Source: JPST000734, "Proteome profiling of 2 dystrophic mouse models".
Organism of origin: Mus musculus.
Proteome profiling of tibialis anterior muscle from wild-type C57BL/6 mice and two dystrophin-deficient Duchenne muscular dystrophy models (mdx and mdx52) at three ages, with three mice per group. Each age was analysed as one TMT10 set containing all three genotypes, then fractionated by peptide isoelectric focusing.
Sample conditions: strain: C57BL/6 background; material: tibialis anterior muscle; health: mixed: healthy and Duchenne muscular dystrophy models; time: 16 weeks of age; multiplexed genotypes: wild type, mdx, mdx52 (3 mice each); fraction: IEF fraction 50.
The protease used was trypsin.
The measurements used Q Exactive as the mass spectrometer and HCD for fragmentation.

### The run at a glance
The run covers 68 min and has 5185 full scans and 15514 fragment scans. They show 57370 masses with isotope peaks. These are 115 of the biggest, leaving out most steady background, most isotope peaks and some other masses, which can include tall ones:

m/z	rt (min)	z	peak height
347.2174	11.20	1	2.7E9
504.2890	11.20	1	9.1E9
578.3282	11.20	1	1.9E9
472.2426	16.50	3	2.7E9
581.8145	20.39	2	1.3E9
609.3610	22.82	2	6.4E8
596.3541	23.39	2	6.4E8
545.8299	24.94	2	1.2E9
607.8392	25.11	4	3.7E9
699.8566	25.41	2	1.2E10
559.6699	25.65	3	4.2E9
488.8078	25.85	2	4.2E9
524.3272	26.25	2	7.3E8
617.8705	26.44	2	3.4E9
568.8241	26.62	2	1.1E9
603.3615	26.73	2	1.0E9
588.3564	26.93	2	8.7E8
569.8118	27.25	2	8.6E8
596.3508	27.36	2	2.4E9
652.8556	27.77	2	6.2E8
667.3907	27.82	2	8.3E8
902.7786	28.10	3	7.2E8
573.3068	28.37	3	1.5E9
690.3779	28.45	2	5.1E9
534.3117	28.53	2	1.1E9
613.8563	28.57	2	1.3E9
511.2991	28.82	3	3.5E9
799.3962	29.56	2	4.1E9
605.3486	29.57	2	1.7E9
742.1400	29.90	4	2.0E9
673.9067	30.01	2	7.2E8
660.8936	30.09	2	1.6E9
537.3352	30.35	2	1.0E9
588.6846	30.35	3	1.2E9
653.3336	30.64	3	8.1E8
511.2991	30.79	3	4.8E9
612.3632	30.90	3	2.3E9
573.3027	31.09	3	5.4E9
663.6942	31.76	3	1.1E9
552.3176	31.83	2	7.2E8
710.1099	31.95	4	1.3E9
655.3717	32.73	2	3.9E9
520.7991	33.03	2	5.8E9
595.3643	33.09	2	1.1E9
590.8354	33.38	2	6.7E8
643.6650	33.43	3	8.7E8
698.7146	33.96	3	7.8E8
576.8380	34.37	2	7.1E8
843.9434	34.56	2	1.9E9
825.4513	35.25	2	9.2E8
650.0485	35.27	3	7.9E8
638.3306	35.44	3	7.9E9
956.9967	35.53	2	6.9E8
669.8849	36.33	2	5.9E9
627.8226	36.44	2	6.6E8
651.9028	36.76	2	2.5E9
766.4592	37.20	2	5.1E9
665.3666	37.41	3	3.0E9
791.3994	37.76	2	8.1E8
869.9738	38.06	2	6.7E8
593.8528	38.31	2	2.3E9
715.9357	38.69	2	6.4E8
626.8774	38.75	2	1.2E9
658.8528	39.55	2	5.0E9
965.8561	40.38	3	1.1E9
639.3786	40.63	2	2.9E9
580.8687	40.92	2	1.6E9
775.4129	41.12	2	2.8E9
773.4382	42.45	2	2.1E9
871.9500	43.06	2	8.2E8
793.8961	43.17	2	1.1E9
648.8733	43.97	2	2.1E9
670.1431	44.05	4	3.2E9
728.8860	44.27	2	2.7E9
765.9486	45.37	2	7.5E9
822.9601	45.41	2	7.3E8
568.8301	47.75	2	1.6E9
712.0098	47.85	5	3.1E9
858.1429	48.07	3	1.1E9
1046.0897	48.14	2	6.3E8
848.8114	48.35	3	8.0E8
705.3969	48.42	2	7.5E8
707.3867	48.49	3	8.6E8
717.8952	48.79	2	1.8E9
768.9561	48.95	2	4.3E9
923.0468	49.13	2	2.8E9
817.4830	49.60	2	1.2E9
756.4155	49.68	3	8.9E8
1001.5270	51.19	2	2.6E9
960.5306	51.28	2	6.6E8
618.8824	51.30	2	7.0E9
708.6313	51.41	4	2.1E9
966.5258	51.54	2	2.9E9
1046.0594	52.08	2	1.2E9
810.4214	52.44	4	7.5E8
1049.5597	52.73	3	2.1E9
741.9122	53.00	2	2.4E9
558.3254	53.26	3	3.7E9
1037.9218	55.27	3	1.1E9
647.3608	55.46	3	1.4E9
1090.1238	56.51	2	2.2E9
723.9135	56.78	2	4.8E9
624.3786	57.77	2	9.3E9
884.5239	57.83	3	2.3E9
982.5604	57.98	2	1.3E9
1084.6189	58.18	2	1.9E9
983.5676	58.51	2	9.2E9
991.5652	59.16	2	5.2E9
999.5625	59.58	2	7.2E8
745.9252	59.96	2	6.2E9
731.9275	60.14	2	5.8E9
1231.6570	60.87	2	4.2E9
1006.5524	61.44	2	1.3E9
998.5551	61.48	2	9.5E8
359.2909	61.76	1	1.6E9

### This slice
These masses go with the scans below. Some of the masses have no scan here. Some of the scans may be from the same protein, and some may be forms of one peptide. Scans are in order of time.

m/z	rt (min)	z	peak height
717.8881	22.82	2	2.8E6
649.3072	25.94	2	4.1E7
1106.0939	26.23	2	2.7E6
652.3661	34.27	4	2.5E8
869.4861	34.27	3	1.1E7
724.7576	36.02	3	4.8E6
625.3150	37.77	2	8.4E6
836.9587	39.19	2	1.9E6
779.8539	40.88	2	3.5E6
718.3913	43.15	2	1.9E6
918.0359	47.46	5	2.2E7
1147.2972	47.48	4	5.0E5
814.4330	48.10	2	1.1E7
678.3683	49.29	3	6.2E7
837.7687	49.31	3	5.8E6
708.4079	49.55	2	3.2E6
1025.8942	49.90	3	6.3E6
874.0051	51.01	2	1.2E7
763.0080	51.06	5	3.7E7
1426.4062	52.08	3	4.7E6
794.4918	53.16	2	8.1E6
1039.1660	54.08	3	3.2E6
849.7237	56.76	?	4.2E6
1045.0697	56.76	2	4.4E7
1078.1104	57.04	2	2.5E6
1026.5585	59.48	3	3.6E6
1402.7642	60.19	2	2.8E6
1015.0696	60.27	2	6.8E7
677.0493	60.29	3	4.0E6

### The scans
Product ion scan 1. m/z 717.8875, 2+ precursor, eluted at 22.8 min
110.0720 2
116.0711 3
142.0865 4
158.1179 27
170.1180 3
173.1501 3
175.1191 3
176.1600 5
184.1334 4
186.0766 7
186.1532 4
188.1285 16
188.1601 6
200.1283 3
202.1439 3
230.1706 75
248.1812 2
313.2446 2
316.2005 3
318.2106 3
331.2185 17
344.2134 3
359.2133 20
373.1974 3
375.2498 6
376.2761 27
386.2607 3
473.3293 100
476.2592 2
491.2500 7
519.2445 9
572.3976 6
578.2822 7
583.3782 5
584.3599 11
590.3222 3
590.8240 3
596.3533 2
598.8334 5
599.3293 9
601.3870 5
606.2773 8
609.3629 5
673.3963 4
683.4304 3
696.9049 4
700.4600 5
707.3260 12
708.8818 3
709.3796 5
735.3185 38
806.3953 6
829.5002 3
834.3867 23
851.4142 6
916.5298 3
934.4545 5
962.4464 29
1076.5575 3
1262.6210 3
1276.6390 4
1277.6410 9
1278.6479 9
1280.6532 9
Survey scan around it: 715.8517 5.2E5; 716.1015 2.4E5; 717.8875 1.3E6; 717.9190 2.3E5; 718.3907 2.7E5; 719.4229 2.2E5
Explained peaks:
- y2, 473.3293
- intact tag, 230.1706
- b4, 735.3185
- b6, 962.4464
- y1, 376.2761
- b5, 834.3867
- b1, 359.2133
- a1, 331.2185
- a4, 707.3260
- y3-NH3, 584.3599
- b2, 519.2445
- b3, 606.2773
- a3, 578.2822
- a2, 491.2500
- a5, 806.3953
- a6, 934.4545
- y3-H2O, 583.3782
- y4, 700.4600
- precursor-NH3++, 709.3796
- y3, 601.3870
- y7, 1076.5575
- y6, 916.5298
- y5, 829.5002
- y4-NH3, 683.4304
- precursor-H2O++, 708.8818
Leading candidate: [TMT6plex]-EC[Carbamidomethyl]SEVQPK[TMT6plex] (confidence 0.99)

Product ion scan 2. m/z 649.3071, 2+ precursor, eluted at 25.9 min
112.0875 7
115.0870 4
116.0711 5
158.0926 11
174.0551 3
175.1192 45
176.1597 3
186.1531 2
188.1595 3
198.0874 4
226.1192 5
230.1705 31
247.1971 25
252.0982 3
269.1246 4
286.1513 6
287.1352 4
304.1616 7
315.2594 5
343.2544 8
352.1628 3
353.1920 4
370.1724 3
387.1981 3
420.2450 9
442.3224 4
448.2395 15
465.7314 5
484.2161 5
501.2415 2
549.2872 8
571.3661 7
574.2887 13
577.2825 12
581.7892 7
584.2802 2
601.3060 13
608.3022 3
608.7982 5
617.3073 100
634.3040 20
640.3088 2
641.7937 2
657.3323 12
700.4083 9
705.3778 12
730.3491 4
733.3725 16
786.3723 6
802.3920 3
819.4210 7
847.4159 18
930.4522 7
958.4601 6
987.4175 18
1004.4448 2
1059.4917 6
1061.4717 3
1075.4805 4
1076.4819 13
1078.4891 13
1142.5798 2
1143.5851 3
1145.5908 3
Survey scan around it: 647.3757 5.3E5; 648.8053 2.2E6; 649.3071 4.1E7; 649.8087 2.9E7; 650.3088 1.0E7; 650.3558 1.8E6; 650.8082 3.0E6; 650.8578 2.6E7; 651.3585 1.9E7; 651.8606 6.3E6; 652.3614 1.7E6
Explained peaks:
- precursor-CH4SO++, 617.3073
- y1, 175.1192
- intact tag, 230.1705
- b3, 634.3040
- b5, 847.4159
- b4, 733.3725
- b1, 448.2395
- b2, 577.2825
- a4, 705.3778
- y6-CH4SO, 657.3323
- y1-NH3, 158.0926
- a1, 420.2450
- a2, 549.2872
- y2, 304.1616
- b6-CH4SO, 930.4522
- Imm-R-NH3, 112.0875
- a5, 819.4210
- b7-CH4SO, 1059.4917
- y2-H2O, 286.1513
- y7-CH4SO, 786.3723
- y2-NH3, 287.1352
- y6-H2O++, 352.1628
- y3-CH4SO, 387.1981
- y4-CH4SO, 501.2415
Leading candidate: [TMT6plex]-W[Dioxidation]EGVNM[Oxidation]ER (confidence 0.90)

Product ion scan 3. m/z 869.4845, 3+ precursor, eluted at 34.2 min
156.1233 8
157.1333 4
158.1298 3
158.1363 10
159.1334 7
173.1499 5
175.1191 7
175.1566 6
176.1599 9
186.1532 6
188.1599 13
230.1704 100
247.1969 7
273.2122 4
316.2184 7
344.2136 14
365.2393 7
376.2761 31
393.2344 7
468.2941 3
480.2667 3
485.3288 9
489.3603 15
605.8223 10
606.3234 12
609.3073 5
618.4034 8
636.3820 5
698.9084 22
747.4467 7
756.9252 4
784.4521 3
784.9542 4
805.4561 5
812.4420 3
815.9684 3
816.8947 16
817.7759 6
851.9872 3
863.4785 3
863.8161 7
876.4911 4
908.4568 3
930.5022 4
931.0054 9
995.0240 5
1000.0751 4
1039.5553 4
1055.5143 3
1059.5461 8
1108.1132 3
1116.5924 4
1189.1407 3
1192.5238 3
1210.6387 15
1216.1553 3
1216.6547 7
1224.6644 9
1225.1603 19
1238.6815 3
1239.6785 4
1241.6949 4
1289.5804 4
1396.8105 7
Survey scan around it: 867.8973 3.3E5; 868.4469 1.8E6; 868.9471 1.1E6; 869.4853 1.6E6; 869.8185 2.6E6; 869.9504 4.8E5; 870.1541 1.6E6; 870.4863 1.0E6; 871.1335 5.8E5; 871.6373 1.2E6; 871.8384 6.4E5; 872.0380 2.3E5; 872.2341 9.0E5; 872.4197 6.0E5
Explained peaks:
- intact tag, 230.1704
- y1, 376.2761
- y7++, 698.9084
- y2, 489.3603
- b6, 1210.6387
- b6++ iso1, 606.3234
- b6++, 605.8223
- b9++ iso1, 931.0054
- y3, 618.4034
- b11++, 1059.5461
- precursor-NH3+++, 863.8161
- y4, 747.4467
- a1, 365.2393
- b1, 393.2344
- y7, 1396.8105
- b3, 609.3073
- b10++, 995.0240
- y5, 876.4911
- b9++, 930.5022
- y6, 1039.5553
- b7++ iso1, 784.9542
- precursor-H2O+++, 863.4785
- b7++, 784.4521
- b2, 480.2667
Leading candidate: [TMT6plex]-YSEK[TMT6plex]EDK[TMT6plex]YEEEIK[TMT6plex] (confidence 0.99)

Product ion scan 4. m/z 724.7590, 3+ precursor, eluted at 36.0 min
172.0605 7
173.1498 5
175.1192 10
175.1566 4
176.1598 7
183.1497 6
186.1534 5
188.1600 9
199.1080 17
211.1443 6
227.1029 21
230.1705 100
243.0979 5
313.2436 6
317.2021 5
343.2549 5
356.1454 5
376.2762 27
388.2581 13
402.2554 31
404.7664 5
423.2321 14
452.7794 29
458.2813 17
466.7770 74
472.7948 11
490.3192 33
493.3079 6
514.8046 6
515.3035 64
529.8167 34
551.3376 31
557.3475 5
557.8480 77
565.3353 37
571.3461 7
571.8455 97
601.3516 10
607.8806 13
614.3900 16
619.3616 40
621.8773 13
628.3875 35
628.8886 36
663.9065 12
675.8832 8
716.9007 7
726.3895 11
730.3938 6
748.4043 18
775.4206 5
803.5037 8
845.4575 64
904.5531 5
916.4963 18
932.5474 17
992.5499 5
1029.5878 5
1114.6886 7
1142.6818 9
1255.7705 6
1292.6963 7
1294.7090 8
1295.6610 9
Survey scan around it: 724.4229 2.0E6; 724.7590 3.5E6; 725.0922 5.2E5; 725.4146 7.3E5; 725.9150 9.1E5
Explained peaks:
- intact tag, 230.1705
- b6++, 571.8455
- b4++, 466.7770
- b5++, 515.3035
- y5, 845.4575
- y3, 619.3616
- b7++ iso1, 628.8886
- b7++, 628.3875
- y2, 490.3192
- b3++, 402.2554
- y1, 376.2762
- internal EP, 227.1029
- y4, 748.4043
- y6, 916.4963
- b4, 932.5474
- internal EP-CO, 199.1080
- y5++, 423.2321
- b8++, 663.9065
- y3-H2O, 601.3516
- b6, 1142.6818
- b3, 803.5037
- y10-H2O++, 675.8832
- a6, 1114.6886
- y4-H2O, 730.3938
- internal PL-CO, 183.1497
- internal PL, 211.1443
- b7, 1255.7705
- a4, 904.5531
- b1, 317.2021
- internal EEP, 356.1454
Leading candidate: [TMT6plex]-SK[TMT6plex]EEPLLAPEENK[TMT6plex] selected as M+1 (confidence 0.99)

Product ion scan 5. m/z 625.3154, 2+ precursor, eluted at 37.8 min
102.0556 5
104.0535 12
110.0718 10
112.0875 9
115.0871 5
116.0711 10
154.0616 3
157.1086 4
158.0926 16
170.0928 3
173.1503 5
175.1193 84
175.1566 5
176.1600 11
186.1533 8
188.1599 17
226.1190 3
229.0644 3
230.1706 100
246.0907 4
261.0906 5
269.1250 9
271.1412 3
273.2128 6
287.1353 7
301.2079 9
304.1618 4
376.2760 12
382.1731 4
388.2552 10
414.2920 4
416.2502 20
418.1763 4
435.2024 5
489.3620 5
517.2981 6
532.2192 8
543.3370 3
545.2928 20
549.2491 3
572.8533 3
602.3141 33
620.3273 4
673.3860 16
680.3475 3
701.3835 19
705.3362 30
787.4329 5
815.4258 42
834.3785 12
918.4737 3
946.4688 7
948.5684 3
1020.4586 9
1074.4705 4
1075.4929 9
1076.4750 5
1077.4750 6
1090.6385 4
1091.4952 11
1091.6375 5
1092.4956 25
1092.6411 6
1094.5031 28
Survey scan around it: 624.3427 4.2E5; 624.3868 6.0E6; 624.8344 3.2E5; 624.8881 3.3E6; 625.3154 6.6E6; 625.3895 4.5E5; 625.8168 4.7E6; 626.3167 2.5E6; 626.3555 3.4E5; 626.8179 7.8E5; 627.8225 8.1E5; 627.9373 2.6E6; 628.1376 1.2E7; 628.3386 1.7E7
Explained peaks:
- intact tag, 230.1706
- y1, 175.1193
- b5, 815.4258
- b3, 602.3141
- y6, 705.3362
- b2, 545.2928
- b1, 416.2502
- b4, 701.3835
- a4, 673.3860
- y1-NH3, 158.0926
- y7, 834.3785
- Imm-M, 104.0535
- a1, 388.2552
- Imm-R-NH3, 112.0875
- y4-NH3, 532.2192
- b6, 946.4688
- y2-NH3, 287.1353
- a2, 517.2981
- y3, 435.2024
- Imm-E, 102.0556
- internal ME, 261.0906
- a5, 787.4329
- internal NM, 246.0907
- y3-NH3, 418.1763
- y2, 304.1618
- y1-H2O, 157.1086
- a6, 918.4737
- y4, 549.2491
- internal GVN, 271.1412
Leading candidate: [TMT6plex]-WEGVNMER (confidence 0.99)

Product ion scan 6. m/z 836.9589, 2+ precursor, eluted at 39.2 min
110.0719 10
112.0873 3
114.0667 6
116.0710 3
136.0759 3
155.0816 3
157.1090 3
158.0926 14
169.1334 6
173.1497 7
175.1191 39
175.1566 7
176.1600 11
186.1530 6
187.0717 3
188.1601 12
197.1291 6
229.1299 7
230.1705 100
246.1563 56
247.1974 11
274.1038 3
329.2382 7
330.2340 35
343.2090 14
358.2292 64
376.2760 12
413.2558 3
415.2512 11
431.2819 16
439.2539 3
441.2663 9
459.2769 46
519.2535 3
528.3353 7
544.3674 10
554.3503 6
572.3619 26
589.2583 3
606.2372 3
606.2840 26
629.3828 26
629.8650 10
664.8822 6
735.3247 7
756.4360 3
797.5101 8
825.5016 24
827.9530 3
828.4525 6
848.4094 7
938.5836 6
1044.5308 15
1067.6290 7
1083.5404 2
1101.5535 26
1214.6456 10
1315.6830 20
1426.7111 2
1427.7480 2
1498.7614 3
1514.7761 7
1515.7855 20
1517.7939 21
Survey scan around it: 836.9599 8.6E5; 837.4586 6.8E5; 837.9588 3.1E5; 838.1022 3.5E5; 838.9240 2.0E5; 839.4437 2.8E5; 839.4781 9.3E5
Explained peaks:
- intact tag, 230.1705
- b1, 358.2292
- y2, 246.1563
- b2, 459.2769
- y1, 175.1191
- a1, 330.2340
- b4, 629.3828
- y11, 1101.5535
- b3, 572.3619
- y6, 606.2840
- b6, 825.5016
- y13, 1315.6830
- a2, 431.2819
- y10, 1044.5308
- y1-NH3, 158.0926
- y12, 1214.6456
- a3, 544.3674
- b2-H2O, 441.2663
- a6, 797.5101
- y2-NH3, 229.1299
- b8, 1067.6290
- y7, 735.3247
- y8, 848.4094
- b7, 938.5836
- internal PV-CO, 169.1334
- internal PV, 197.1291
- b3-H2O, 554.3503
- precursor-H2O++ iso1, 828.4525
- Imm-R-NH3, 112.0873
- internal GE, 187.0717
- y1-H2O, 157.1090
- precursor-H2O++, 827.9530
- internal PVLE, 439.2539
- y5, 519.2535
- internal SGE, 274.1038
- y6-NH3, 589.2583
- internal GP, 155.0816
- b12, 1427.7480
- y11-H2O, 1083.5404
Leading candidate: [TMT6plex]-QTLGPVLESSGEAR (confidence 0.99)

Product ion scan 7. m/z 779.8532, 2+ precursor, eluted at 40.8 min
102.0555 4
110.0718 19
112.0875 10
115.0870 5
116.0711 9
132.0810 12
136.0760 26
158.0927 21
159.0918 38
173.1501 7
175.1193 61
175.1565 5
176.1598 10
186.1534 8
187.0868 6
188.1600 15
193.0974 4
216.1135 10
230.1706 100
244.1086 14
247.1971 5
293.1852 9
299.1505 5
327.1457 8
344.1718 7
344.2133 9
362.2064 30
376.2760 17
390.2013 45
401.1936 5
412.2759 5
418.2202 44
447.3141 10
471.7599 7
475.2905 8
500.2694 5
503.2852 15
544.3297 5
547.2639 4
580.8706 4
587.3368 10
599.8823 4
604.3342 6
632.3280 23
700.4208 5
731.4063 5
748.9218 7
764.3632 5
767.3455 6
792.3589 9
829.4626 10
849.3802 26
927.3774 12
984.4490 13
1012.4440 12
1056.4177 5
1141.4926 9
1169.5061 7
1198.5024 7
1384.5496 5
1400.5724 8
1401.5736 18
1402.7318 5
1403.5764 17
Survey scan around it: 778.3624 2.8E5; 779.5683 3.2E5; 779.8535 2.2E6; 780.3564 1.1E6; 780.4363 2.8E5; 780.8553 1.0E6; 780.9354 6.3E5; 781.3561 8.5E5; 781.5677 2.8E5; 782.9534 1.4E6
Explained peaks:
- intact tag, 230.1706
- y1, 175.1193
- b1, 390.2013
- y3, 418.2202
- Imm-W, 159.0918
- a1, 362.2064
- b5, 849.3802
- Imm-Y, 136.0760
- b3, 632.3280
- y1-NH3, 158.0927
- b2, 503.2852
- internal GW, 244.1086
- a6, 984.4490
- b6, 1012.4440
- y7, 927.3774
- Imm-R-NH3, 112.0875
- internal GW-CO, 216.1135
- b4, 792.3589
- b7, 1141.4926
- a2, 475.2905
- y9, 1169.5061
- y2-NH3, 344.1718
- b8, 1198.5024
- y6, 767.3455
- a3, 604.3342
- y3-NH3, 401.1936
- y8, 1056.4177
- a4, 764.3632
- y4, 547.2639
- Imm-E, 102.0555
Leading candidate: [TMT6plex]-C[Carbamidomethyl]LEC[Carbamidomethyl]GYEGWR (confidence 0.99)

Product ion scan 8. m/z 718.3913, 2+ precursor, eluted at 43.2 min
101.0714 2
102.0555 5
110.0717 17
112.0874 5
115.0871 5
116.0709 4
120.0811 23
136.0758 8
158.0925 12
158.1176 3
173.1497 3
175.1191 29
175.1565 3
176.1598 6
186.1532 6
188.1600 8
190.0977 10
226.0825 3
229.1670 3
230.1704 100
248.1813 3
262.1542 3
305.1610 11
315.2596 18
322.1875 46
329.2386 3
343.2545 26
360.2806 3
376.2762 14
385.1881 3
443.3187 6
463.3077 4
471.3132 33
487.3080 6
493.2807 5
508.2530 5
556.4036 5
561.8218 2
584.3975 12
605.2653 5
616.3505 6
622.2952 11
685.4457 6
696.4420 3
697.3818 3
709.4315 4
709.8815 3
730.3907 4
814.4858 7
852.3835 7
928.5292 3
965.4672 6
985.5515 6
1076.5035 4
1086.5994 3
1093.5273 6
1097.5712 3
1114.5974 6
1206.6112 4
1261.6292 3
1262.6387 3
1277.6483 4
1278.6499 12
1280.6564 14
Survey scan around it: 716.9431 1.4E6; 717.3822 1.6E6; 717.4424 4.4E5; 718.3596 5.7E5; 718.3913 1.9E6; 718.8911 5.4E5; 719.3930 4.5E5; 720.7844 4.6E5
Explained peaks:
- intact tag, 230.1704
- y2, 322.1875
- b2, 471.3132
- y1, 175.1191
- b1, 343.2545
- Imm-F, 120.0811
- a1, 315.2596
- y1-NH3, 158.0925
- b3, 584.3975
- y5, 622.2952
- y2-NH3, 305.1610
- b5, 814.4858
- y7, 852.3835
- b4, 685.4457
- a2, 443.3187
- b8, 1114.5974
- b7, 985.5515
- y8, 965.4672
- y9, 1093.5273
- y5-NH3, 605.2653
- Imm-R-NH3, 112.0874
- Imm-E, 102.0555
- y4, 508.2530
- a3, 556.4036
- y9-NH3, 1076.5035
- a8, 1086.5994
- precursor-NH3++, 709.8815
- b8-NH3, 1097.5712
- b6, 928.5292
- Imm-Q, 101.0714
Leading candidate: [TMT6plex]-LQITENGEFR (confidence 0.99)

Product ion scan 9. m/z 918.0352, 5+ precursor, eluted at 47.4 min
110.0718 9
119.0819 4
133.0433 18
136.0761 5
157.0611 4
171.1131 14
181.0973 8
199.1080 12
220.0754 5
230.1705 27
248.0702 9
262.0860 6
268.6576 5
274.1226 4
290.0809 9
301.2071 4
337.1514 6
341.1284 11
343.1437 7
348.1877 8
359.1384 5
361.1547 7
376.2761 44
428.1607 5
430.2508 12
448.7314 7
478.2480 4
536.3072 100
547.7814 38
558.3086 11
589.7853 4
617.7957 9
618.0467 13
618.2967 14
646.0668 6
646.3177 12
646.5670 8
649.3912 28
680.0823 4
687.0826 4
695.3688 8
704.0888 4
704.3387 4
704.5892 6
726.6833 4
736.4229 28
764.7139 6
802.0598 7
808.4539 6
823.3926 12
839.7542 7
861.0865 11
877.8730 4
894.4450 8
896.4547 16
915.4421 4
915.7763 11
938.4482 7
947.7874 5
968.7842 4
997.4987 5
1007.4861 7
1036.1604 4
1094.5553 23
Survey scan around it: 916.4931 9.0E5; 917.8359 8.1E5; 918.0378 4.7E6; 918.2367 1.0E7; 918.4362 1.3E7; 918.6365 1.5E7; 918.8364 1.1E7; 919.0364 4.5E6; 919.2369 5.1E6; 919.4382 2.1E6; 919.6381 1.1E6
Explained peaks:
- y2, 536.3072
- y1, 376.2761
- y7++, 547.7814
- y3, 649.3912
- y4, 736.4229
- intact tag, 230.1705
- y7, 1094.5553
- Imm-C(cam), 133.0433
- y5, 896.4547
- internal PT-CO, 171.1131
- b2, 430.2508
- internal PT, 199.1080
- b16+++, 823.3926
- b3, 558.3086
- b18+++ iso1, 915.7763
- b17+++, 861.0865
- internal PTC[Carbamidomethyl]-H2O, 341.1284
- Imm-H, 110.0718
- internal SC[Carbamidomethyl], 248.0702
- internal C[Carbamidomethyl]E, 290.0809
- b4, 695.3688
- internal PT-H2O, 181.0973
- b4++, 348.1877
- y5++, 448.7314
- internal C[Carbamidomethyl]LS, 361.1547
- internal C[Carbamidomethyl]LS-H2O, 343.1437
- internal TC[Carbamidomethyl], 262.0860
- b5, 808.4539
- y6, 997.4987
- internal SC[Carbamidomethyl]-CO, 220.0754
- internal PTC[Carbamidomethyl], 359.1384
- y2++, 268.6576
- Imm-Y, 136.0761
- b6++, 478.2480
- internal C[Carbamidomethyl]L, 274.1226
- b18+++, 915.4421
- b12++, 877.8730
- b1, 301.2071
- b19+++, 968.7842
Leading candidate: [TMT6plex]-AEQHLM[Oxidation]C[Carbamidomethyl]EEHEDEK[TMT6plex]INIYC[Carbamidomethyl]LSC[Carbamidomethyl]EVPTC[Carbamidomethyl]SLC[Carbamidomethyl]K[TMT6plex] (confidence 0.99)

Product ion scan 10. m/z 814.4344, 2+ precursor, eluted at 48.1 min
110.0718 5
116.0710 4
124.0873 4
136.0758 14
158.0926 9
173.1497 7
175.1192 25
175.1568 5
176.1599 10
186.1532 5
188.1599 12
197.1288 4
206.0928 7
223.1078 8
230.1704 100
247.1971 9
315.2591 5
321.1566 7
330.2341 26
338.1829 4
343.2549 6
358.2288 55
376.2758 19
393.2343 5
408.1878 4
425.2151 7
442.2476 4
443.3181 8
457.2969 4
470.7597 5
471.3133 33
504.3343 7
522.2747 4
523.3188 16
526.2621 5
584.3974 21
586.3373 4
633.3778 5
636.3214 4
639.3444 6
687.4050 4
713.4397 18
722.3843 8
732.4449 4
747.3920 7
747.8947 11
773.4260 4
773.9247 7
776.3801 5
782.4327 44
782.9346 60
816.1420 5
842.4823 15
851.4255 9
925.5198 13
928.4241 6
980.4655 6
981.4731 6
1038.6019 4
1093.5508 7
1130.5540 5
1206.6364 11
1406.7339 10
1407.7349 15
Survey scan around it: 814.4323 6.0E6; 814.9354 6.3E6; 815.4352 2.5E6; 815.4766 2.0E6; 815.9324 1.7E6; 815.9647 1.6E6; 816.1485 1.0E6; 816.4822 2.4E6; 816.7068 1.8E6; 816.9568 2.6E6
Explained peaks:
- intact tag, 230.1704
- precursor-CH4SO++ iso1, 782.9346
- b1, 358.2288
- precursor-CH4SO++, 782.4327
- b2, 471.3133
- a1, 330.2341
- y1, 175.1192
- b3, 584.3974
- b4, 713.4397
- b5, 842.4823
- Imm-Y, 136.0758
- b6-CH4SO, 925.5198
- y10-CH4SO, 1206.6364
- y7-CH4SO, 851.4255
- y1-NH3, 158.0926
- y6-CH4SO, 722.3843
- a2, 443.3181
- y2-NH3, 321.1566
- y9-CH4SO, 1093.5508
- y3, 425.2151
- y8-CH4SO iso1, 981.4731
- y5, 639.3444
- y8-CH4SO, 980.4655
- y4, 526.2621
- b7-CH4SO, 1038.6019
- y2, 338.1829
- y3-NH3, 408.1878
Leading candidate: [TMT6plex]-QLLEEM[Oxidation]LTSYR (confidence 0.99)

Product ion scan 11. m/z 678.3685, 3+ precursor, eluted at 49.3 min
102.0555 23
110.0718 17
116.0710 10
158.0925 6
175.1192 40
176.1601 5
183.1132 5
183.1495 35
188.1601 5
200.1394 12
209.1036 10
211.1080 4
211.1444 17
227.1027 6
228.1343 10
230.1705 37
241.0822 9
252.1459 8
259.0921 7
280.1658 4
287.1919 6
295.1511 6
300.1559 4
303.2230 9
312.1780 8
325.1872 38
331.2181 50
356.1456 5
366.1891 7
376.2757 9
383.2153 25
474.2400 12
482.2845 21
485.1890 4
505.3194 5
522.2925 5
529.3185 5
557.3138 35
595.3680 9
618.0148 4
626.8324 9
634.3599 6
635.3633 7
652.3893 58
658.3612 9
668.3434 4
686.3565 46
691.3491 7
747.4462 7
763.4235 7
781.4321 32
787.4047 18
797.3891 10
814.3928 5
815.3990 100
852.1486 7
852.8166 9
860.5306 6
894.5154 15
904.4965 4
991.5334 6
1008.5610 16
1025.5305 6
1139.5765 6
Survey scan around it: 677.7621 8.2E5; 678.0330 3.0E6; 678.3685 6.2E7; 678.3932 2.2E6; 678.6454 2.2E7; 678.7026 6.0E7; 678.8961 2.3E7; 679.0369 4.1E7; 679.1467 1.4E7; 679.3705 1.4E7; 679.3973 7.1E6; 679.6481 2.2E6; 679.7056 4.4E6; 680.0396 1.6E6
Explained peaks:
- b5, 815.3990
- y6, 652.3893
- b1, 331.2181
- b4, 686.3565
- y1, 175.1192
- internal PLN, 325.1872
- intact tag, 230.1705
- b3, 557.3138
- internal PL-CO, 183.1495
- y7, 781.4321
- y3, 383.2153
- Imm-E, 102.0555
- y4, 482.2845
- a5, 787.4047
- internal PL, 211.1444
- Imm-H, 110.0718
- y9, 1008.5610
- y8, 894.5154
- internal LN-CO, 200.1394
- internal LN, 228.1343
- b5-H2O, 797.3891
- internal AH, 209.1036
- y5, 595.3680
- a4, 658.3612
- internal EE-H2O, 241.0822
- a1, 303.2230
- y2, 312.1780
- y7-H2O, 763.4235
- y6-NH3, 635.3633
- y3-NH3, 366.1891
- internal EE, 259.0921
- y9-NH3, 991.5334
- b8, 1139.5765
- b7, 1025.5305
- y1-NH3, 158.0925
- internal PE, 227.1027
- y2-NH3, 295.1511
- a3, 529.3185
- internal PEE, 356.1456
- internal LEG, 300.1559
- b4-H2O, 668.3434
- internal PEEE, 485.1890
Leading candidate: [TMT6plex]-TPEEEPLNLEGLVAHR (confidence 0.99)

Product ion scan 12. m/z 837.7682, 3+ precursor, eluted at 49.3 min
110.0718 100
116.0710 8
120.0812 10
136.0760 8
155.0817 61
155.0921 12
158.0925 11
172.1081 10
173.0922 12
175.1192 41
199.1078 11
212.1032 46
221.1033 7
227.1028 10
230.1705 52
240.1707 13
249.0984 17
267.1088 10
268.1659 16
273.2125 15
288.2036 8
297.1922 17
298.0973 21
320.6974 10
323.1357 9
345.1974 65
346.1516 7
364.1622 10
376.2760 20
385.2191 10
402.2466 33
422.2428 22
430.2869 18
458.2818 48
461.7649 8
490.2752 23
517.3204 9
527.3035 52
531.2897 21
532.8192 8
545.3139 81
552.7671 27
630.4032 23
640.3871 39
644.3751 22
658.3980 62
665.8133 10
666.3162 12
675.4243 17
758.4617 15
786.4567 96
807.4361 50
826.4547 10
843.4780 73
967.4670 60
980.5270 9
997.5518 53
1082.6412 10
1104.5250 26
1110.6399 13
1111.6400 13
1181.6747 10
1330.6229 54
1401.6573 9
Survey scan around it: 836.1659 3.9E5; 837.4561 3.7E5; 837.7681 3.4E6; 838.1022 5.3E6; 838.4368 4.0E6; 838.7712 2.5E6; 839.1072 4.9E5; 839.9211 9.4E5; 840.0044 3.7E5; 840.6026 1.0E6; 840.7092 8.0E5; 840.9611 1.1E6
Explained peaks:
- Imm-H, 110.0718
- b5, 786.4567
- b3, 545.3139
- b6, 843.4780
- b1, 345.1974
- b4, 658.3980
- internal GP, 155.0817
- y7, 967.4670
- y10, 1330.6229
- b8, 997.5518
- b3-H2O, 527.3035
- intact tag, 230.1705
- y6, 807.4361
- b2, 458.2818
- internal GPG, 212.1032
- y1, 175.1192
- b4-H2O, 640.3871
- y3, 402.2466
- y8++, 552.7671
- y8, 1104.5250
- a4, 630.4032
- y5, 644.3751
- y4, 531.2897
- internal HC[Carbamidomethyl], 298.0973
- a2, 430.2869
- internal EH-H2O, 249.0984
- internal PGL, 268.1659
- a5, 758.4617
- b9 iso1, 1111.6400
- b9, 1110.6399
- y10++ iso1, 666.3162
- y1-NH3, 158.0925
- internal PE-CO, 199.1078
- b10, 1181.6747
- internal PEH, 364.1622
- a9, 1082.6412
- y10++, 665.8133
- b6-NH3, 826.4547
- internal PE, 227.1028
- y3-NH3, 385.2191
- internal EH, 267.1088
- b8-NH3, 980.5270
- y11, 1401.6573
- a3, 517.3204
- y2, 288.2036
- Imm-Y, 136.0760
- internal PEH-H2O, 346.1516
Leading candidate: [TMT6plex]-DISLQGPGLAPEHC[Carbamidomethyl]YIENLR (confidence 0.99)

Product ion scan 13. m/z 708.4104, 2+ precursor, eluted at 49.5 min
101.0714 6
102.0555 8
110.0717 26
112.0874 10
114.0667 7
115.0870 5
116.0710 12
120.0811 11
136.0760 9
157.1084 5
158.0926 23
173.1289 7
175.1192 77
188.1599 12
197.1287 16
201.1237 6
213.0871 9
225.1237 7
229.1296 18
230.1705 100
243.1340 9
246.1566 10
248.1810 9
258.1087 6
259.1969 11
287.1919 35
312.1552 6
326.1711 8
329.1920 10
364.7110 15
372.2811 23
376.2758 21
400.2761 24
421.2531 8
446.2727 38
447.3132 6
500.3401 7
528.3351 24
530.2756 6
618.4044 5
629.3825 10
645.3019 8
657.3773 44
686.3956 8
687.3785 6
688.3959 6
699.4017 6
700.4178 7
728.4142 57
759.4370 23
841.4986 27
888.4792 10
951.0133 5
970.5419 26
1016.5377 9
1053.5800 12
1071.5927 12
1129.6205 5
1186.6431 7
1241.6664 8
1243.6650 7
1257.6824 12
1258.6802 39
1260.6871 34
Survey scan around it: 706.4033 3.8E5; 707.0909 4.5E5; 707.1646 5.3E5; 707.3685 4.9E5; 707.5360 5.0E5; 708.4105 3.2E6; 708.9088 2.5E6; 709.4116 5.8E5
Explained peaks:
- intact tag, 230.1705
- y1, 175.1192
- b5, 728.4142
- b4, 657.3773
- y4, 446.2727
- b1, 287.1919
- b6, 841.4986
- b7, 970.5419
- b2, 400.2761
- b3, 528.3351
- a2, 372.2811
- y1-NH3, 158.0926
- y7, 759.4370
- y2-NH3, 229.1296
- b8-H2O, 1053.5800
- b8, 1071.5927
- a1, 259.1969
- Imm-R-NH3, 112.0874
- a4, 629.3825
- y2, 246.1566
- y8, 888.4792
- internal LE, 243.1340
- y9, 1016.5377
- Imm-E, 102.0555
- a5, 700.4178
- a3, 500.3401
- internal TV-CO, 173.1289
- internal LE-H2O, 225.1237
- internal TV, 201.1237
- precursor-H2O++, 699.4017
- y6, 688.3959
- internal QE, 258.1087
- Imm-Q, 101.0714
- y1-H2O, 157.1084
- y10, 1129.6205
Leading candidate: [TMT6plex]-GLQEALETVAR (confidence 0.99)

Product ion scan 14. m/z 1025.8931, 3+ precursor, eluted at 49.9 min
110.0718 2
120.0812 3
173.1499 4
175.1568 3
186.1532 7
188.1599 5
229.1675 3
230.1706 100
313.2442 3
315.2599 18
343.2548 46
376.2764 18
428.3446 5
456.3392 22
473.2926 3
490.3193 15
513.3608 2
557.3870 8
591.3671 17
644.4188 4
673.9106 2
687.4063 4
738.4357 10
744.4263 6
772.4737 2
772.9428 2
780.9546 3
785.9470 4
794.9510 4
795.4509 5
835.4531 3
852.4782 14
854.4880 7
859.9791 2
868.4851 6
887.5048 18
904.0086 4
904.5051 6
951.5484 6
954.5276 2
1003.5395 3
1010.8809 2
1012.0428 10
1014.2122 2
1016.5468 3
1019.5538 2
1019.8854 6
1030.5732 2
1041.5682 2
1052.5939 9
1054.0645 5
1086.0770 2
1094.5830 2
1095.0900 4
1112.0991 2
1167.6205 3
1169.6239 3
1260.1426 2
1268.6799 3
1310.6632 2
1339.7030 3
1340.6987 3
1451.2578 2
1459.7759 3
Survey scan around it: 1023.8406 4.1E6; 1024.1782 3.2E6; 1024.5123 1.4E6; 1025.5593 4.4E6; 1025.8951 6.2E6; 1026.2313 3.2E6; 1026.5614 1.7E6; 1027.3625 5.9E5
Explained peaks:
- intact tag, 230.1706
- b1, 343.2548
- b2, 456.3392
- y1, 376.2764
- a1, 315.2599
- b6, 887.5048
- y3, 591.3671
- y2, 490.3193
- y5, 852.4782
- b14++, 1012.0428
- y4, 738.4357
- y7, 1052.5939
- b3, 557.3870
- b11++, 868.4851
- b9++, 744.4263
- y6, 951.5484
- b12++ iso1, 904.5051
- precursor-NH3+++, 1019.8854
- b10++ iso1, 795.4509
- a2, 428.3446
- b10++, 794.9510
- b8++, 687.4063
- b12++, 904.0086
- y15++ iso1, 1095.0900
- b10-H2O++, 785.9470
- b4, 644.4188
- y8, 1167.6205
- b7, 1016.5468
- y9, 1268.6799
- y5-NH3, 835.4531
- y10 iso1, 1340.6987
- y2-NH3, 473.2926
- y10, 1339.7030
- Imm-F, 120.0812
- b5, 772.4737
- y15-NH3++, 1086.0770
- y15++, 1094.5830
- b13++, 954.5276
- b11-NH3++, 859.9791
- precursor-H2O+++, 1019.5538
- b16++, 1112.0991
Leading candidate: [TMT6plex]-LITSQDEK[TMT6plex]NTFATDTVNFTNK[TMT6plex] selected as M+1 (confidence 0.99)

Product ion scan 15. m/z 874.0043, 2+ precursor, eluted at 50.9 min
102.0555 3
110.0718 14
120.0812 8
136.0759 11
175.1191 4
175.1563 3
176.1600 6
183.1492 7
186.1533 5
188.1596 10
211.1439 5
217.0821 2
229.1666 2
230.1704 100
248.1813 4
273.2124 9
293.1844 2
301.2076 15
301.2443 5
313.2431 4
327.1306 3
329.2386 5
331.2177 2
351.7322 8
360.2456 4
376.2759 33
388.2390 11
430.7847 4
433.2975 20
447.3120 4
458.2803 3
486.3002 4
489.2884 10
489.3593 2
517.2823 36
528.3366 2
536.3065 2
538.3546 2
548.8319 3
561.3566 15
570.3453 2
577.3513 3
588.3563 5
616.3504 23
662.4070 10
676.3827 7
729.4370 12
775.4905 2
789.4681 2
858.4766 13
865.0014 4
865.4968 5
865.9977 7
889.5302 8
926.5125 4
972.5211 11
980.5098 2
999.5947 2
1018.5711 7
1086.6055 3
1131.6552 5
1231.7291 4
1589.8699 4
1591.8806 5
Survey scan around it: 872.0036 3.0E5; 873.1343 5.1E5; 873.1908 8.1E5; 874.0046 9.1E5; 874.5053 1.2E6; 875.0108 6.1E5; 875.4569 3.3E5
Explained peaks:
- intact tag, 230.1704
- b3, 517.2823
- y1, 376.2759
- b4, 616.3504
- y2, 433.2975
- y3, 561.3566
- b1, 301.2076
- b6, 858.4766
- b5, 729.4370
- b7, 972.5211
- b2, 388.2390
- y4, 662.4070
- a3, 489.2884
- a1, 273.2124
- y6, 889.5302
- precursor-NH3++ iso1, 865.9977
- y7, 1018.5711
- a4, 588.3563
- precursor-NH3++, 865.4968
- y8, 1131.6552
- a2, 360.2456
- precursor-H2O++, 865.0014
- Imm-E, 102.0555
- y5, 775.4905
- internal SE, 217.0821
Leading candidate: [TMT6plex]-ASEVLENLTQGK[TMT6plex] (confidence 0.99)

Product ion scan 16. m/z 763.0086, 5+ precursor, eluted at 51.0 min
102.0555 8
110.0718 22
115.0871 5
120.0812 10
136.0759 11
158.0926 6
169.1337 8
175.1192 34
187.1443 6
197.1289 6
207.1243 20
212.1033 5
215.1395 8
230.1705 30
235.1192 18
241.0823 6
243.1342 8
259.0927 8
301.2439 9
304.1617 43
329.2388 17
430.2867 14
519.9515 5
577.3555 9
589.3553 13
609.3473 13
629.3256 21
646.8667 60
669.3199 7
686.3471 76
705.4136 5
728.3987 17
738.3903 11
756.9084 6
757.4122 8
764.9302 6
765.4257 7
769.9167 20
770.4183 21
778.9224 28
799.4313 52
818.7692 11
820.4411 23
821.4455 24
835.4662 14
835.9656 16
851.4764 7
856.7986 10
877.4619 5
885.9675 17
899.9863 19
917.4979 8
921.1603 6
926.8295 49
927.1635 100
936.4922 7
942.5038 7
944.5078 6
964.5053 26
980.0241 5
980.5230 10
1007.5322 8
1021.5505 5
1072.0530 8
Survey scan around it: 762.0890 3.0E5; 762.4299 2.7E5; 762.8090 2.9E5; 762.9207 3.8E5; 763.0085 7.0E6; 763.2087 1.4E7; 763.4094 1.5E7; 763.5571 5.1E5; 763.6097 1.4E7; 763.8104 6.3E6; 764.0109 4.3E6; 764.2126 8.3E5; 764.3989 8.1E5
Explained peaks:
- b20+++ iso1, 927.1635
- y6, 686.3471
- b7++, 646.8667
- y7, 799.4313
- b20+++, 926.8295
- y2, 304.1617
- y1, 175.1192
- intact tag, 230.1705
- b9++, 778.9224
- b12++, 964.5053
- y15++, 821.4455
- b5, 820.4411
- Imm-H, 110.0718
- y5, 629.3256
- b9-H2O++ iso1, 770.4183
- internal PH-CO, 207.1243
- b9-H2O++, 769.9167
- b11++, 899.9863
- internal PH, 235.1192
- b8++, 728.3987
- b1, 329.2388
- y16++, 885.9675
- b10++ iso1, 835.9656
- b2, 430.2867
- b10++, 835.4662
- b6++, 589.3553
- b17+++, 818.7692
- Imm-Y, 136.0759
- Imm-F, 120.0812
- a1, 301.2439
- b3, 577.3555
- internal IE, 243.1342
- internal EE, 259.0927
- Imm-E, 102.0555
- internal PV-CO, 169.1337
- y13++, 757.4122
- internal TI, 215.1395
- y17++, 942.5038
- y6-NH3, 669.3199
- y8, 936.4922
- internal PV, 197.1289
- y1-NH3, 158.0926
- internal EE-H2O, 241.0823
- internal TI-CO, 187.1443
- internal PN, 212.1033
- y16-NH3++, 877.4619
- b4, 705.4136
Leading candidate: [TMT6plex]-VTFQDK[TMT6plex]DYTIEEIEAGRLPNPHLGPVEER (confidence 0.99)

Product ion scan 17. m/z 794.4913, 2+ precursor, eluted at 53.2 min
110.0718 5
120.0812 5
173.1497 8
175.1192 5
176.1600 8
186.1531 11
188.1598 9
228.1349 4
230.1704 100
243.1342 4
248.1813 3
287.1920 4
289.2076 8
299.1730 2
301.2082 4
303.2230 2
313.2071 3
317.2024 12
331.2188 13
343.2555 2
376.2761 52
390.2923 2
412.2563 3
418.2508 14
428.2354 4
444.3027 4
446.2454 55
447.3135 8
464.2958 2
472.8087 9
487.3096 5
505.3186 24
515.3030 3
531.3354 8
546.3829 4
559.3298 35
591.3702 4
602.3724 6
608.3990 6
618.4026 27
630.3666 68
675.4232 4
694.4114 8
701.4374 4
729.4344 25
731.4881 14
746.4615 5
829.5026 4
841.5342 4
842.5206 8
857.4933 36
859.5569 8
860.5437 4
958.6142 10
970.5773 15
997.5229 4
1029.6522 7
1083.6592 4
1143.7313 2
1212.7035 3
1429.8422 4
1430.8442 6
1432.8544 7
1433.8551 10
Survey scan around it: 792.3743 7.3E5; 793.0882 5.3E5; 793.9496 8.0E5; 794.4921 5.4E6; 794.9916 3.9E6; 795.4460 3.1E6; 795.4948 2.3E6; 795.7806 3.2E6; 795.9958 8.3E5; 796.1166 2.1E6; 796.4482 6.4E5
Explained peaks:
- intact tag, 230.1704
- b4, 630.3666
- y1, 376.2761
- b6, 857.4933
- y3, 618.4026
- b5, 729.4344
- y2, 505.3186
- b7, 970.5773
- y4, 731.4881
- y6, 958.6142
- y5-NH3, 842.5206
- a4, 602.3724
- y2-H2O, 487.3096
- b8, 1083.6592
- a5, 701.4374
- internal VQ, 228.1349
- a6, 829.5026
- y5-H2O, 841.5342
- internal LE, 243.1342
- b9, 1212.7035
- b1, 343.2555
Leading candidate: [TMT6plex]-IGETVQILEK[TMT6plex] (confidence 0.99)

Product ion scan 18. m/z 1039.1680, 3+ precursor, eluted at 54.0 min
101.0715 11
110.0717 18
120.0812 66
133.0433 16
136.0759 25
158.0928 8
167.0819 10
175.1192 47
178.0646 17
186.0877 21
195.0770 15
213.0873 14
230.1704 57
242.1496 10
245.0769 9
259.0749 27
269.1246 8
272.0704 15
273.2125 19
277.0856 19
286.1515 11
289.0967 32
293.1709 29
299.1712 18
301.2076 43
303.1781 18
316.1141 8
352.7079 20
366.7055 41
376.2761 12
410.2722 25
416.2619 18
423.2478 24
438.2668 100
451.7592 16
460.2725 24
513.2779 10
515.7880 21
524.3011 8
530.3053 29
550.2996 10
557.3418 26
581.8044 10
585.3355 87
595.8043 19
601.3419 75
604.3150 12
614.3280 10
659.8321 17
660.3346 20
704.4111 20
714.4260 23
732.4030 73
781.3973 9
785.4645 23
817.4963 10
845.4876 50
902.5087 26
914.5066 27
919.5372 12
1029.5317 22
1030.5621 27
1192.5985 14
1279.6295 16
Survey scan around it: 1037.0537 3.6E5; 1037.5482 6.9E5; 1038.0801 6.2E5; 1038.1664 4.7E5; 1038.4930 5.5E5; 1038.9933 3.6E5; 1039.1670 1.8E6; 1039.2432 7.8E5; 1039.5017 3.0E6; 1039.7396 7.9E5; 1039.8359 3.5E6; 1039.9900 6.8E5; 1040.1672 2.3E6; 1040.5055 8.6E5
Explained peaks:
- b2, 438.2668
- b3, 585.3355
- y5, 601.3419
- b4, 732.4030
- Imm-F, 120.0812
- intact tag, 230.1704
- b5, 845.4876
- y1, 175.1192
- b1, 301.2076
- b4++, 366.7055
- internal QC[Carbamidomethyl], 289.0967
- y4, 530.3053
- b3++, 293.1709
- b7, 1030.5621
- y8, 914.5066
- internal EM[Oxidation]-H2O, 259.0749
- a3, 557.3418
- b6, 902.5087
- a2, 410.2722
- Imm-Y, 136.0759
- b5++, 423.2478
- y6, 714.4260
- y7, 785.4645
- y9, 1029.5317
- b7++, 515.7880
- internal GQ, 186.0877
- b9++ iso1, 660.3346
- a4, 704.4111
- internal EM[Oxidation], 277.0856
- b8++, 595.8043
- a1, 273.2125
- Imm-H, 110.0717
- y2, 303.1781
- y3, 416.2619
- internal LGQ, 299.1712
- b9++, 659.8321
- y11, 1279.6295
- b6++, 451.7592
- Imm-C(cam), 133.0433
- y10, 1192.5985
- y2-NH3, 286.1515
- Imm-Q, 101.0715
- y4-NH3, 513.2779
- a5, 817.4963
- internal QL, 242.1496
- internal DE, 245.0769
- y1-NH3, 158.0928
- internal DEA, 316.1141
Leading candidate: [TMT6plex]-AHFFLGQC[Carbamidomethyl]QLEM[Oxidation]ESYDEAIANLQR (confidence 0.99)

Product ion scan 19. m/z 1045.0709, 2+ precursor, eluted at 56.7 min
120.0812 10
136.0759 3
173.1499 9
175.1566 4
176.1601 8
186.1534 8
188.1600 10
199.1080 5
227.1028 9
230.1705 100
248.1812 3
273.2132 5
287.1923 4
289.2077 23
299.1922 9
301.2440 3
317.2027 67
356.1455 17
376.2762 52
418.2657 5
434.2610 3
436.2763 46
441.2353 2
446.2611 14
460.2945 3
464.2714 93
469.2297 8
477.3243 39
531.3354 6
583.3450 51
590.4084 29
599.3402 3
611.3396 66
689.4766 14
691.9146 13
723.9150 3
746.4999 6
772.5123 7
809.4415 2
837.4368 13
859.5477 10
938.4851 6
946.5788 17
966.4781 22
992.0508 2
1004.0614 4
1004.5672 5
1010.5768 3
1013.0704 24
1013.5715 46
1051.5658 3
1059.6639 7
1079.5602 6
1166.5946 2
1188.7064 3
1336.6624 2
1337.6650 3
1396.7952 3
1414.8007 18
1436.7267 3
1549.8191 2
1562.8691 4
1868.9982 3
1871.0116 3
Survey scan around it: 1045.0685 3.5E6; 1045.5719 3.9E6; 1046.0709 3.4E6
Explained peaks:
- intact tag, 230.1705
- b2, 464.2714
- b1, 317.2027
- b3, 611.3396
- y1, 376.2762
- a3, 583.3450
- precursor-CH4SO++ iso1, 1013.5715
- a2, 436.2763
- y2, 477.3243
- y3, 590.4084
- precursor-CH4SO++, 1013.0704
- a1, 289.2077
- b6, 966.4781
- y11-CH4SO, 1414.8007
- y7-CH4SO, 946.5788
- internal PEE, 356.1455
- b2-H2O, 446.2611
- y4, 689.4766
- b5, 837.4368
- Imm-F, 120.0812
- y6-CH4SO, 859.5477
- internal PE, 227.1028
- internal PEEI, 469.2297
- y5-CH4SO, 772.5123
- y8-CH4SO, 1059.6639
- b7, 1079.5602
- a6, 938.4851
- internal PE-CO, 199.1080
- y2-NH3, 460.2945
- y9-CH4SO, 1188.7064
- y7, 1010.5768
- a7, 1051.5658
- b10-CH4SO iso1, 1337.6650
- b8, 1166.5946
- b10-CH4SO, 1336.6624
- a5, 809.4415
Leading candidate: [TMT6plex]-SFFPEEISSM[Oxidation]VLTK[TMT6plex] (confidence 0.99)

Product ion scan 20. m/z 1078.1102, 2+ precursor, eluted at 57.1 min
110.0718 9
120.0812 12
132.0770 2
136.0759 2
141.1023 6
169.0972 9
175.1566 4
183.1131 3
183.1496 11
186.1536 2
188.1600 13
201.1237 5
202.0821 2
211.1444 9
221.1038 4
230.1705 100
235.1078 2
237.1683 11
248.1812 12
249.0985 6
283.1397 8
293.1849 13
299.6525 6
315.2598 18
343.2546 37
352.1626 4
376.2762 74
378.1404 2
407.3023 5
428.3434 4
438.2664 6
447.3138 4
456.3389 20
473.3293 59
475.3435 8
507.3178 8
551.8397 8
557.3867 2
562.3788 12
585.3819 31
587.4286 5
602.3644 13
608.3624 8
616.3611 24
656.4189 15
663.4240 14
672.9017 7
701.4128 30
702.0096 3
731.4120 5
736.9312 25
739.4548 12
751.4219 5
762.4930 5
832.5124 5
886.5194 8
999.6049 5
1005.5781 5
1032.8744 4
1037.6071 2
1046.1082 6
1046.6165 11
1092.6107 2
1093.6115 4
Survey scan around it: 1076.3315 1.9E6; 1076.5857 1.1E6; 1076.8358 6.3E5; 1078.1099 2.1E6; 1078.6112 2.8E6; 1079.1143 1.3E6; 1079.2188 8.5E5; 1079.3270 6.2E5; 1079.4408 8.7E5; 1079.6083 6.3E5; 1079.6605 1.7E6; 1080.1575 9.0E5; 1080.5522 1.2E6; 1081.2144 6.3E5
Explained peaks:
- intact tag, 230.1705
- y1, 376.2762
- b1, 343.2546
- b3, 585.3819
- b2, 456.3389
- a1, 315.2598
- b4, 656.4189
- y4, 663.4240
- y3, 562.3788
- b5-CH4SO, 739.4548
- Imm-F, 120.0812
- precursor-CH4SO++ iso1, 1046.6165
- b6-CH4SO, 886.5194
- y2, 475.3435
- precursor-CH4SO++, 1046.1082
- y7, 1005.5781
- y5, 762.4930
- b7-CH4SO, 999.6049
- a2, 428.3434
- a3, 557.3867
- y8, 1092.6107
Leading candidate: [TMT6plex]-LLEAM[Oxidation]FLSNEVTSVK[TMT6plex] (confidence 0.99)

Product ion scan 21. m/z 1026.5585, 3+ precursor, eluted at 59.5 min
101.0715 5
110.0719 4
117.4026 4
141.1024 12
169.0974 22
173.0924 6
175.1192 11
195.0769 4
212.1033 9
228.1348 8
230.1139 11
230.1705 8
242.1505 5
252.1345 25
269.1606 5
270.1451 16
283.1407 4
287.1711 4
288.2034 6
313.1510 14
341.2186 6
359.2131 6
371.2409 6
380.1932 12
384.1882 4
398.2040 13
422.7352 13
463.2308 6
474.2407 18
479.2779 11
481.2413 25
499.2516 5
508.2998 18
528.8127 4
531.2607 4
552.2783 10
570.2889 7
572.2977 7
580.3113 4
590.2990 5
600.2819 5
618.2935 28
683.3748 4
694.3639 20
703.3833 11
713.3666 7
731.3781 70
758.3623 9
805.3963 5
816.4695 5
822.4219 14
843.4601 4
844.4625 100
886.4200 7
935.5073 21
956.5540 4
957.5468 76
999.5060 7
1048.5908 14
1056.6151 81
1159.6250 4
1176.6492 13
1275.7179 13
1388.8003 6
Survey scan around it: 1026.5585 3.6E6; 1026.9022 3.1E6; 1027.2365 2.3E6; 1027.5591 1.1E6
Explained peaks: no assignments
Leading candidate: unknown

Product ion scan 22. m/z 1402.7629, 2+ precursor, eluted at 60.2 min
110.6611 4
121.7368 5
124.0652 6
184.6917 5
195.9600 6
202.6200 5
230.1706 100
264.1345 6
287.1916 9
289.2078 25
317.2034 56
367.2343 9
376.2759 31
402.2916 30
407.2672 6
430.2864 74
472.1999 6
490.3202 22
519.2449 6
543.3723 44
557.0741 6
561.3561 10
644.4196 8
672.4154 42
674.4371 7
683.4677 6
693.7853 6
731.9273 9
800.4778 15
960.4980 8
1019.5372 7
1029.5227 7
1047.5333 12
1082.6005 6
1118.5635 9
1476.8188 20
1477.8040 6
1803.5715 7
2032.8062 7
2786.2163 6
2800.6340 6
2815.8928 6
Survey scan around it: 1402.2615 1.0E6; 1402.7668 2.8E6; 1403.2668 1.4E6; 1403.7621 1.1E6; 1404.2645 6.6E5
Explained peaks:
- intact tag, 230.1706
- b2, 430.2864
- b1, 317.2034
- b3, 543.3723
- b4, 672.4154
- y1, 376.2759
- a2, 402.2916
- a1, 289.2078
- y2, 490.3202
- b5, 800.4778
- b7, 1047.5333
- y3, 561.3561
- b8, 1118.5635
- b6, 960.4980
- a4, 644.4196
- a7, 1019.5372
- b7-H2O, 1029.5227
- y4, 674.4371
Leading candidate: [TMT6plex]-SLIEQC[Carbamidomethyl]SAPLPPSIFMELANK[TMT6plex] selected as M+1 (confidence 0.99)

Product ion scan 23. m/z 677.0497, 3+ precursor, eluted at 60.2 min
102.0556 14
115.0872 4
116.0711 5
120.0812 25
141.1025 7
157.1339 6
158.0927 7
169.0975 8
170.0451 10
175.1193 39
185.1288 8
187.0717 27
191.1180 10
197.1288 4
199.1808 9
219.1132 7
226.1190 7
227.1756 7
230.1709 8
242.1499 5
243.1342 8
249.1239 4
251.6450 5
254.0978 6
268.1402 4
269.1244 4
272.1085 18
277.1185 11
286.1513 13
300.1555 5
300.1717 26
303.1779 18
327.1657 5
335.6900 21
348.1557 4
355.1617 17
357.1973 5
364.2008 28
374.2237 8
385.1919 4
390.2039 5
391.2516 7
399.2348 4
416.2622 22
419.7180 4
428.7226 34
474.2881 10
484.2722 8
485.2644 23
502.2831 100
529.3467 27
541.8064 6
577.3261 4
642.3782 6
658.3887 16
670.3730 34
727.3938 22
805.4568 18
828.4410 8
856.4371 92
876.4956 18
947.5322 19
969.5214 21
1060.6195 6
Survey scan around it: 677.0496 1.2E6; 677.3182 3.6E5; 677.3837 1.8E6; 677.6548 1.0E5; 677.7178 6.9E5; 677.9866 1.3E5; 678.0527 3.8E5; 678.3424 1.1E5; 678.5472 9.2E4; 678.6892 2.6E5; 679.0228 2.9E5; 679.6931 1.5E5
Explained peaks:
- b3, 502.2831
- b7, 856.4371
- y1, 175.1193
- b5, 670.3730
- internal GE, 187.0717
- y4, 529.3467
- Imm-F, 120.0812
- b6, 727.3938
- y3, 416.2622
- b8, 969.5214
- y8, 947.5322
- y6, 805.4568
- y7, 876.4956
- y2, 303.1779
- internal PAGE, 355.1617
- y5, 658.3887
- Imm-E, 102.0556
- y2-NH3, 286.1513
- internal FE, 277.1185
- internal AF-CO, 191.1180
- a3, 474.2881
- internal LL-CO, 199.1808
- a7, 828.4410
- b3-H2O, 484.2722
- internal LA, 185.1288
- internal PA, 169.0975
- internal EL, 243.1342
- b2, 374.2237
- intact tag, 230.1709
- internal QP, 226.1190
- internal AF, 219.1132
- internal PA-CO, 141.1025
- y1-NH3, 158.0927
- internal LL, 227.1756
- a5, 642.3782
- y9, 1060.6195
- internal LA-CO, 157.1339
- internal FEL, 390.2039
- internal GEL, 300.1555
- internal IQ, 242.1499
- internal AFE, 348.1557
- y3-NH3, 399.2348
- internal FE-CO, 249.1239
Leading candidate: [TMT6plex]-GSQPAGELLAAFELIQR (confidence 0.99)

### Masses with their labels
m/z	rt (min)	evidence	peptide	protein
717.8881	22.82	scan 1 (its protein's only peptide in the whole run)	[TMT6plex]-EC[Carbamidomethyl]SEVQPK[TMT6plex]	Ndufa2 (rests on one peptide)
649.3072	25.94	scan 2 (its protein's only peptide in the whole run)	[TMT6plex]-W[Dioxidation]EGVNM[Oxidation]ER	Etfdh (rests on one peptide)
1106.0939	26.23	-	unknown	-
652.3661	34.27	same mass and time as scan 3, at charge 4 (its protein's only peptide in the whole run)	[TMT6plex]-YSEK[TMT6plex]EDK[TMT6plex]YEEEIK[TMT6plex]	Tpm4 (rests on one peptide)
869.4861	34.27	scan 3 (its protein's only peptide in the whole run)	[TMT6plex]-YSEK[TMT6plex]EDK[TMT6plex]YEEEIK[TMT6plex]	Tpm4 (rests on one peptide)
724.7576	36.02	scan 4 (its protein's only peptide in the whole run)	[TMT6plex]-SK[TMT6plex]EEPLLAPEENK[TMT6plex] selected as M+1	Ppp1r3a (rests on one peptide)
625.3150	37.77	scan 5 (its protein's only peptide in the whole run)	[TMT6plex]-WEGVNMER	Etfdh (rests on one peptide)
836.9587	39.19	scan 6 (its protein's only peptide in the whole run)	[TMT6plex]-QTLGPVLESSGEAR	Osbpl3 (rests on one peptide)
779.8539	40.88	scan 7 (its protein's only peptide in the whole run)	[TMT6plex]-C[Carbamidomethyl]LEC[Carbamidomethyl]GYEGWR	Usp47 (rests on one peptide)
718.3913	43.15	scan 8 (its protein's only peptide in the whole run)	[TMT6plex]-LQITENGEFR	Dab2ip (or a close relative) (rests on one peptide)
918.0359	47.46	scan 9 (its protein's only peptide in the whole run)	[TMT6plex]-AEQHLM[Oxidation]C[Carbamidomethyl]EEHEDEK[TMT6plex]INIYC[Carbamidomethyl]LSC[Carbamidomethyl]EVPTC[Carbamidomethyl]SLC[Carbamidomethyl]K[TMT6plex]	Trim54 (rests on one peptide)
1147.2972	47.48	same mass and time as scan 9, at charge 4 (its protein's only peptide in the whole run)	[TMT6plex]-AEQHLM[Oxidation]C[Carbamidomethyl]EEHEDEK[TMT6plex]INIYC[Carbamidomethyl]LSC[Carbamidomethyl]EVPTC[Carbamidomethyl]SLC[Carbamidomethyl]K[TMT6plex]	Trim54 (rests on one peptide)
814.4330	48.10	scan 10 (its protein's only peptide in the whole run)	[TMT6plex]-QLLEEM[Oxidation]LTSYR	Ppm1b (rests on one peptide)
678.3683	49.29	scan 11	[TMT6plex]-TPEEEPLNLEGLVAHR	Tns1
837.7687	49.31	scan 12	[TMT6plex]-DISLQGPGLAPEHC[Carbamidomethyl]YIENLR	Phldb1
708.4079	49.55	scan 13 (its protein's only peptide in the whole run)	[TMT6plex]-GLQEALETVAR	Ovca2 (rests on one peptide)
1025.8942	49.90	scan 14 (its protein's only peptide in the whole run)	[TMT6plex]-LITSQDEK[TMT6plex]NTFATDTVNFTNK[TMT6plex] selected as M+1	Ppp1r3a (rests on one peptide)
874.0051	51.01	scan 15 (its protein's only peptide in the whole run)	[TMT6plex]-ASEVLENLTQGK[TMT6plex]	Trappc11 (rests on one peptide)
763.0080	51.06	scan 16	[TMT6plex]-VTFQDK[TMT6plex]DYTIEEIEAGRLPNPHLGPVEER	Dysf
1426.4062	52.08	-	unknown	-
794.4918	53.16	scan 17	[TMT6plex]-IGETVQILEK[TMT6plex]	Dock3
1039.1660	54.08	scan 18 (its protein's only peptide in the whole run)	[TMT6plex]-AHFFLGQC[Carbamidomethyl]QLEM[Oxidation]ESYDEAIANLQR	Stub1 (rests on one peptide)
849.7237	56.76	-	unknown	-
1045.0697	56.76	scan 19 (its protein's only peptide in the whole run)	[TMT6plex]-SFFPEEISSM[Oxidation]VLTK[TMT6plex]	Hspa1a (or a close relative) (rests on one peptide)
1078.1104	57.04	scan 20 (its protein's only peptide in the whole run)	[TMT6plex]-LLEAM[Oxidation]FLSNEVTSVK[TMT6plex]	Tnfaip2 (rests on one peptide)
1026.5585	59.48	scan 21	unknown	-
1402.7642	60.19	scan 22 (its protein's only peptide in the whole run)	[TMT6plex]-SLIEQC[Carbamidomethyl]SAPLPPSIFMELANK[TMT6plex] selected as M+1	Fdps (rests on one peptide)
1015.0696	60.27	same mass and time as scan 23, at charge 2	[TMT6plex]-GSQPAGELLAAFELIQR	Dysf
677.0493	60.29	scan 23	[TMT6plex]-GSQPAGELLAAFELIQR	Dysf

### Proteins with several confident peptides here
- Scans 4 and 14: 2 peptides of Protein phosphatase 1 regulatory subunit 3A (Ppp1r3a, Q99MR9). These scans cover residues 263-275 and 329-349 of its 1089 residues.
- Scans 16 and 23: 2 peptides of Dysferlin (Dysf, Q9ESD7). These scans cover residues 1273-1289 and 1731-1759 of its 2090 residues.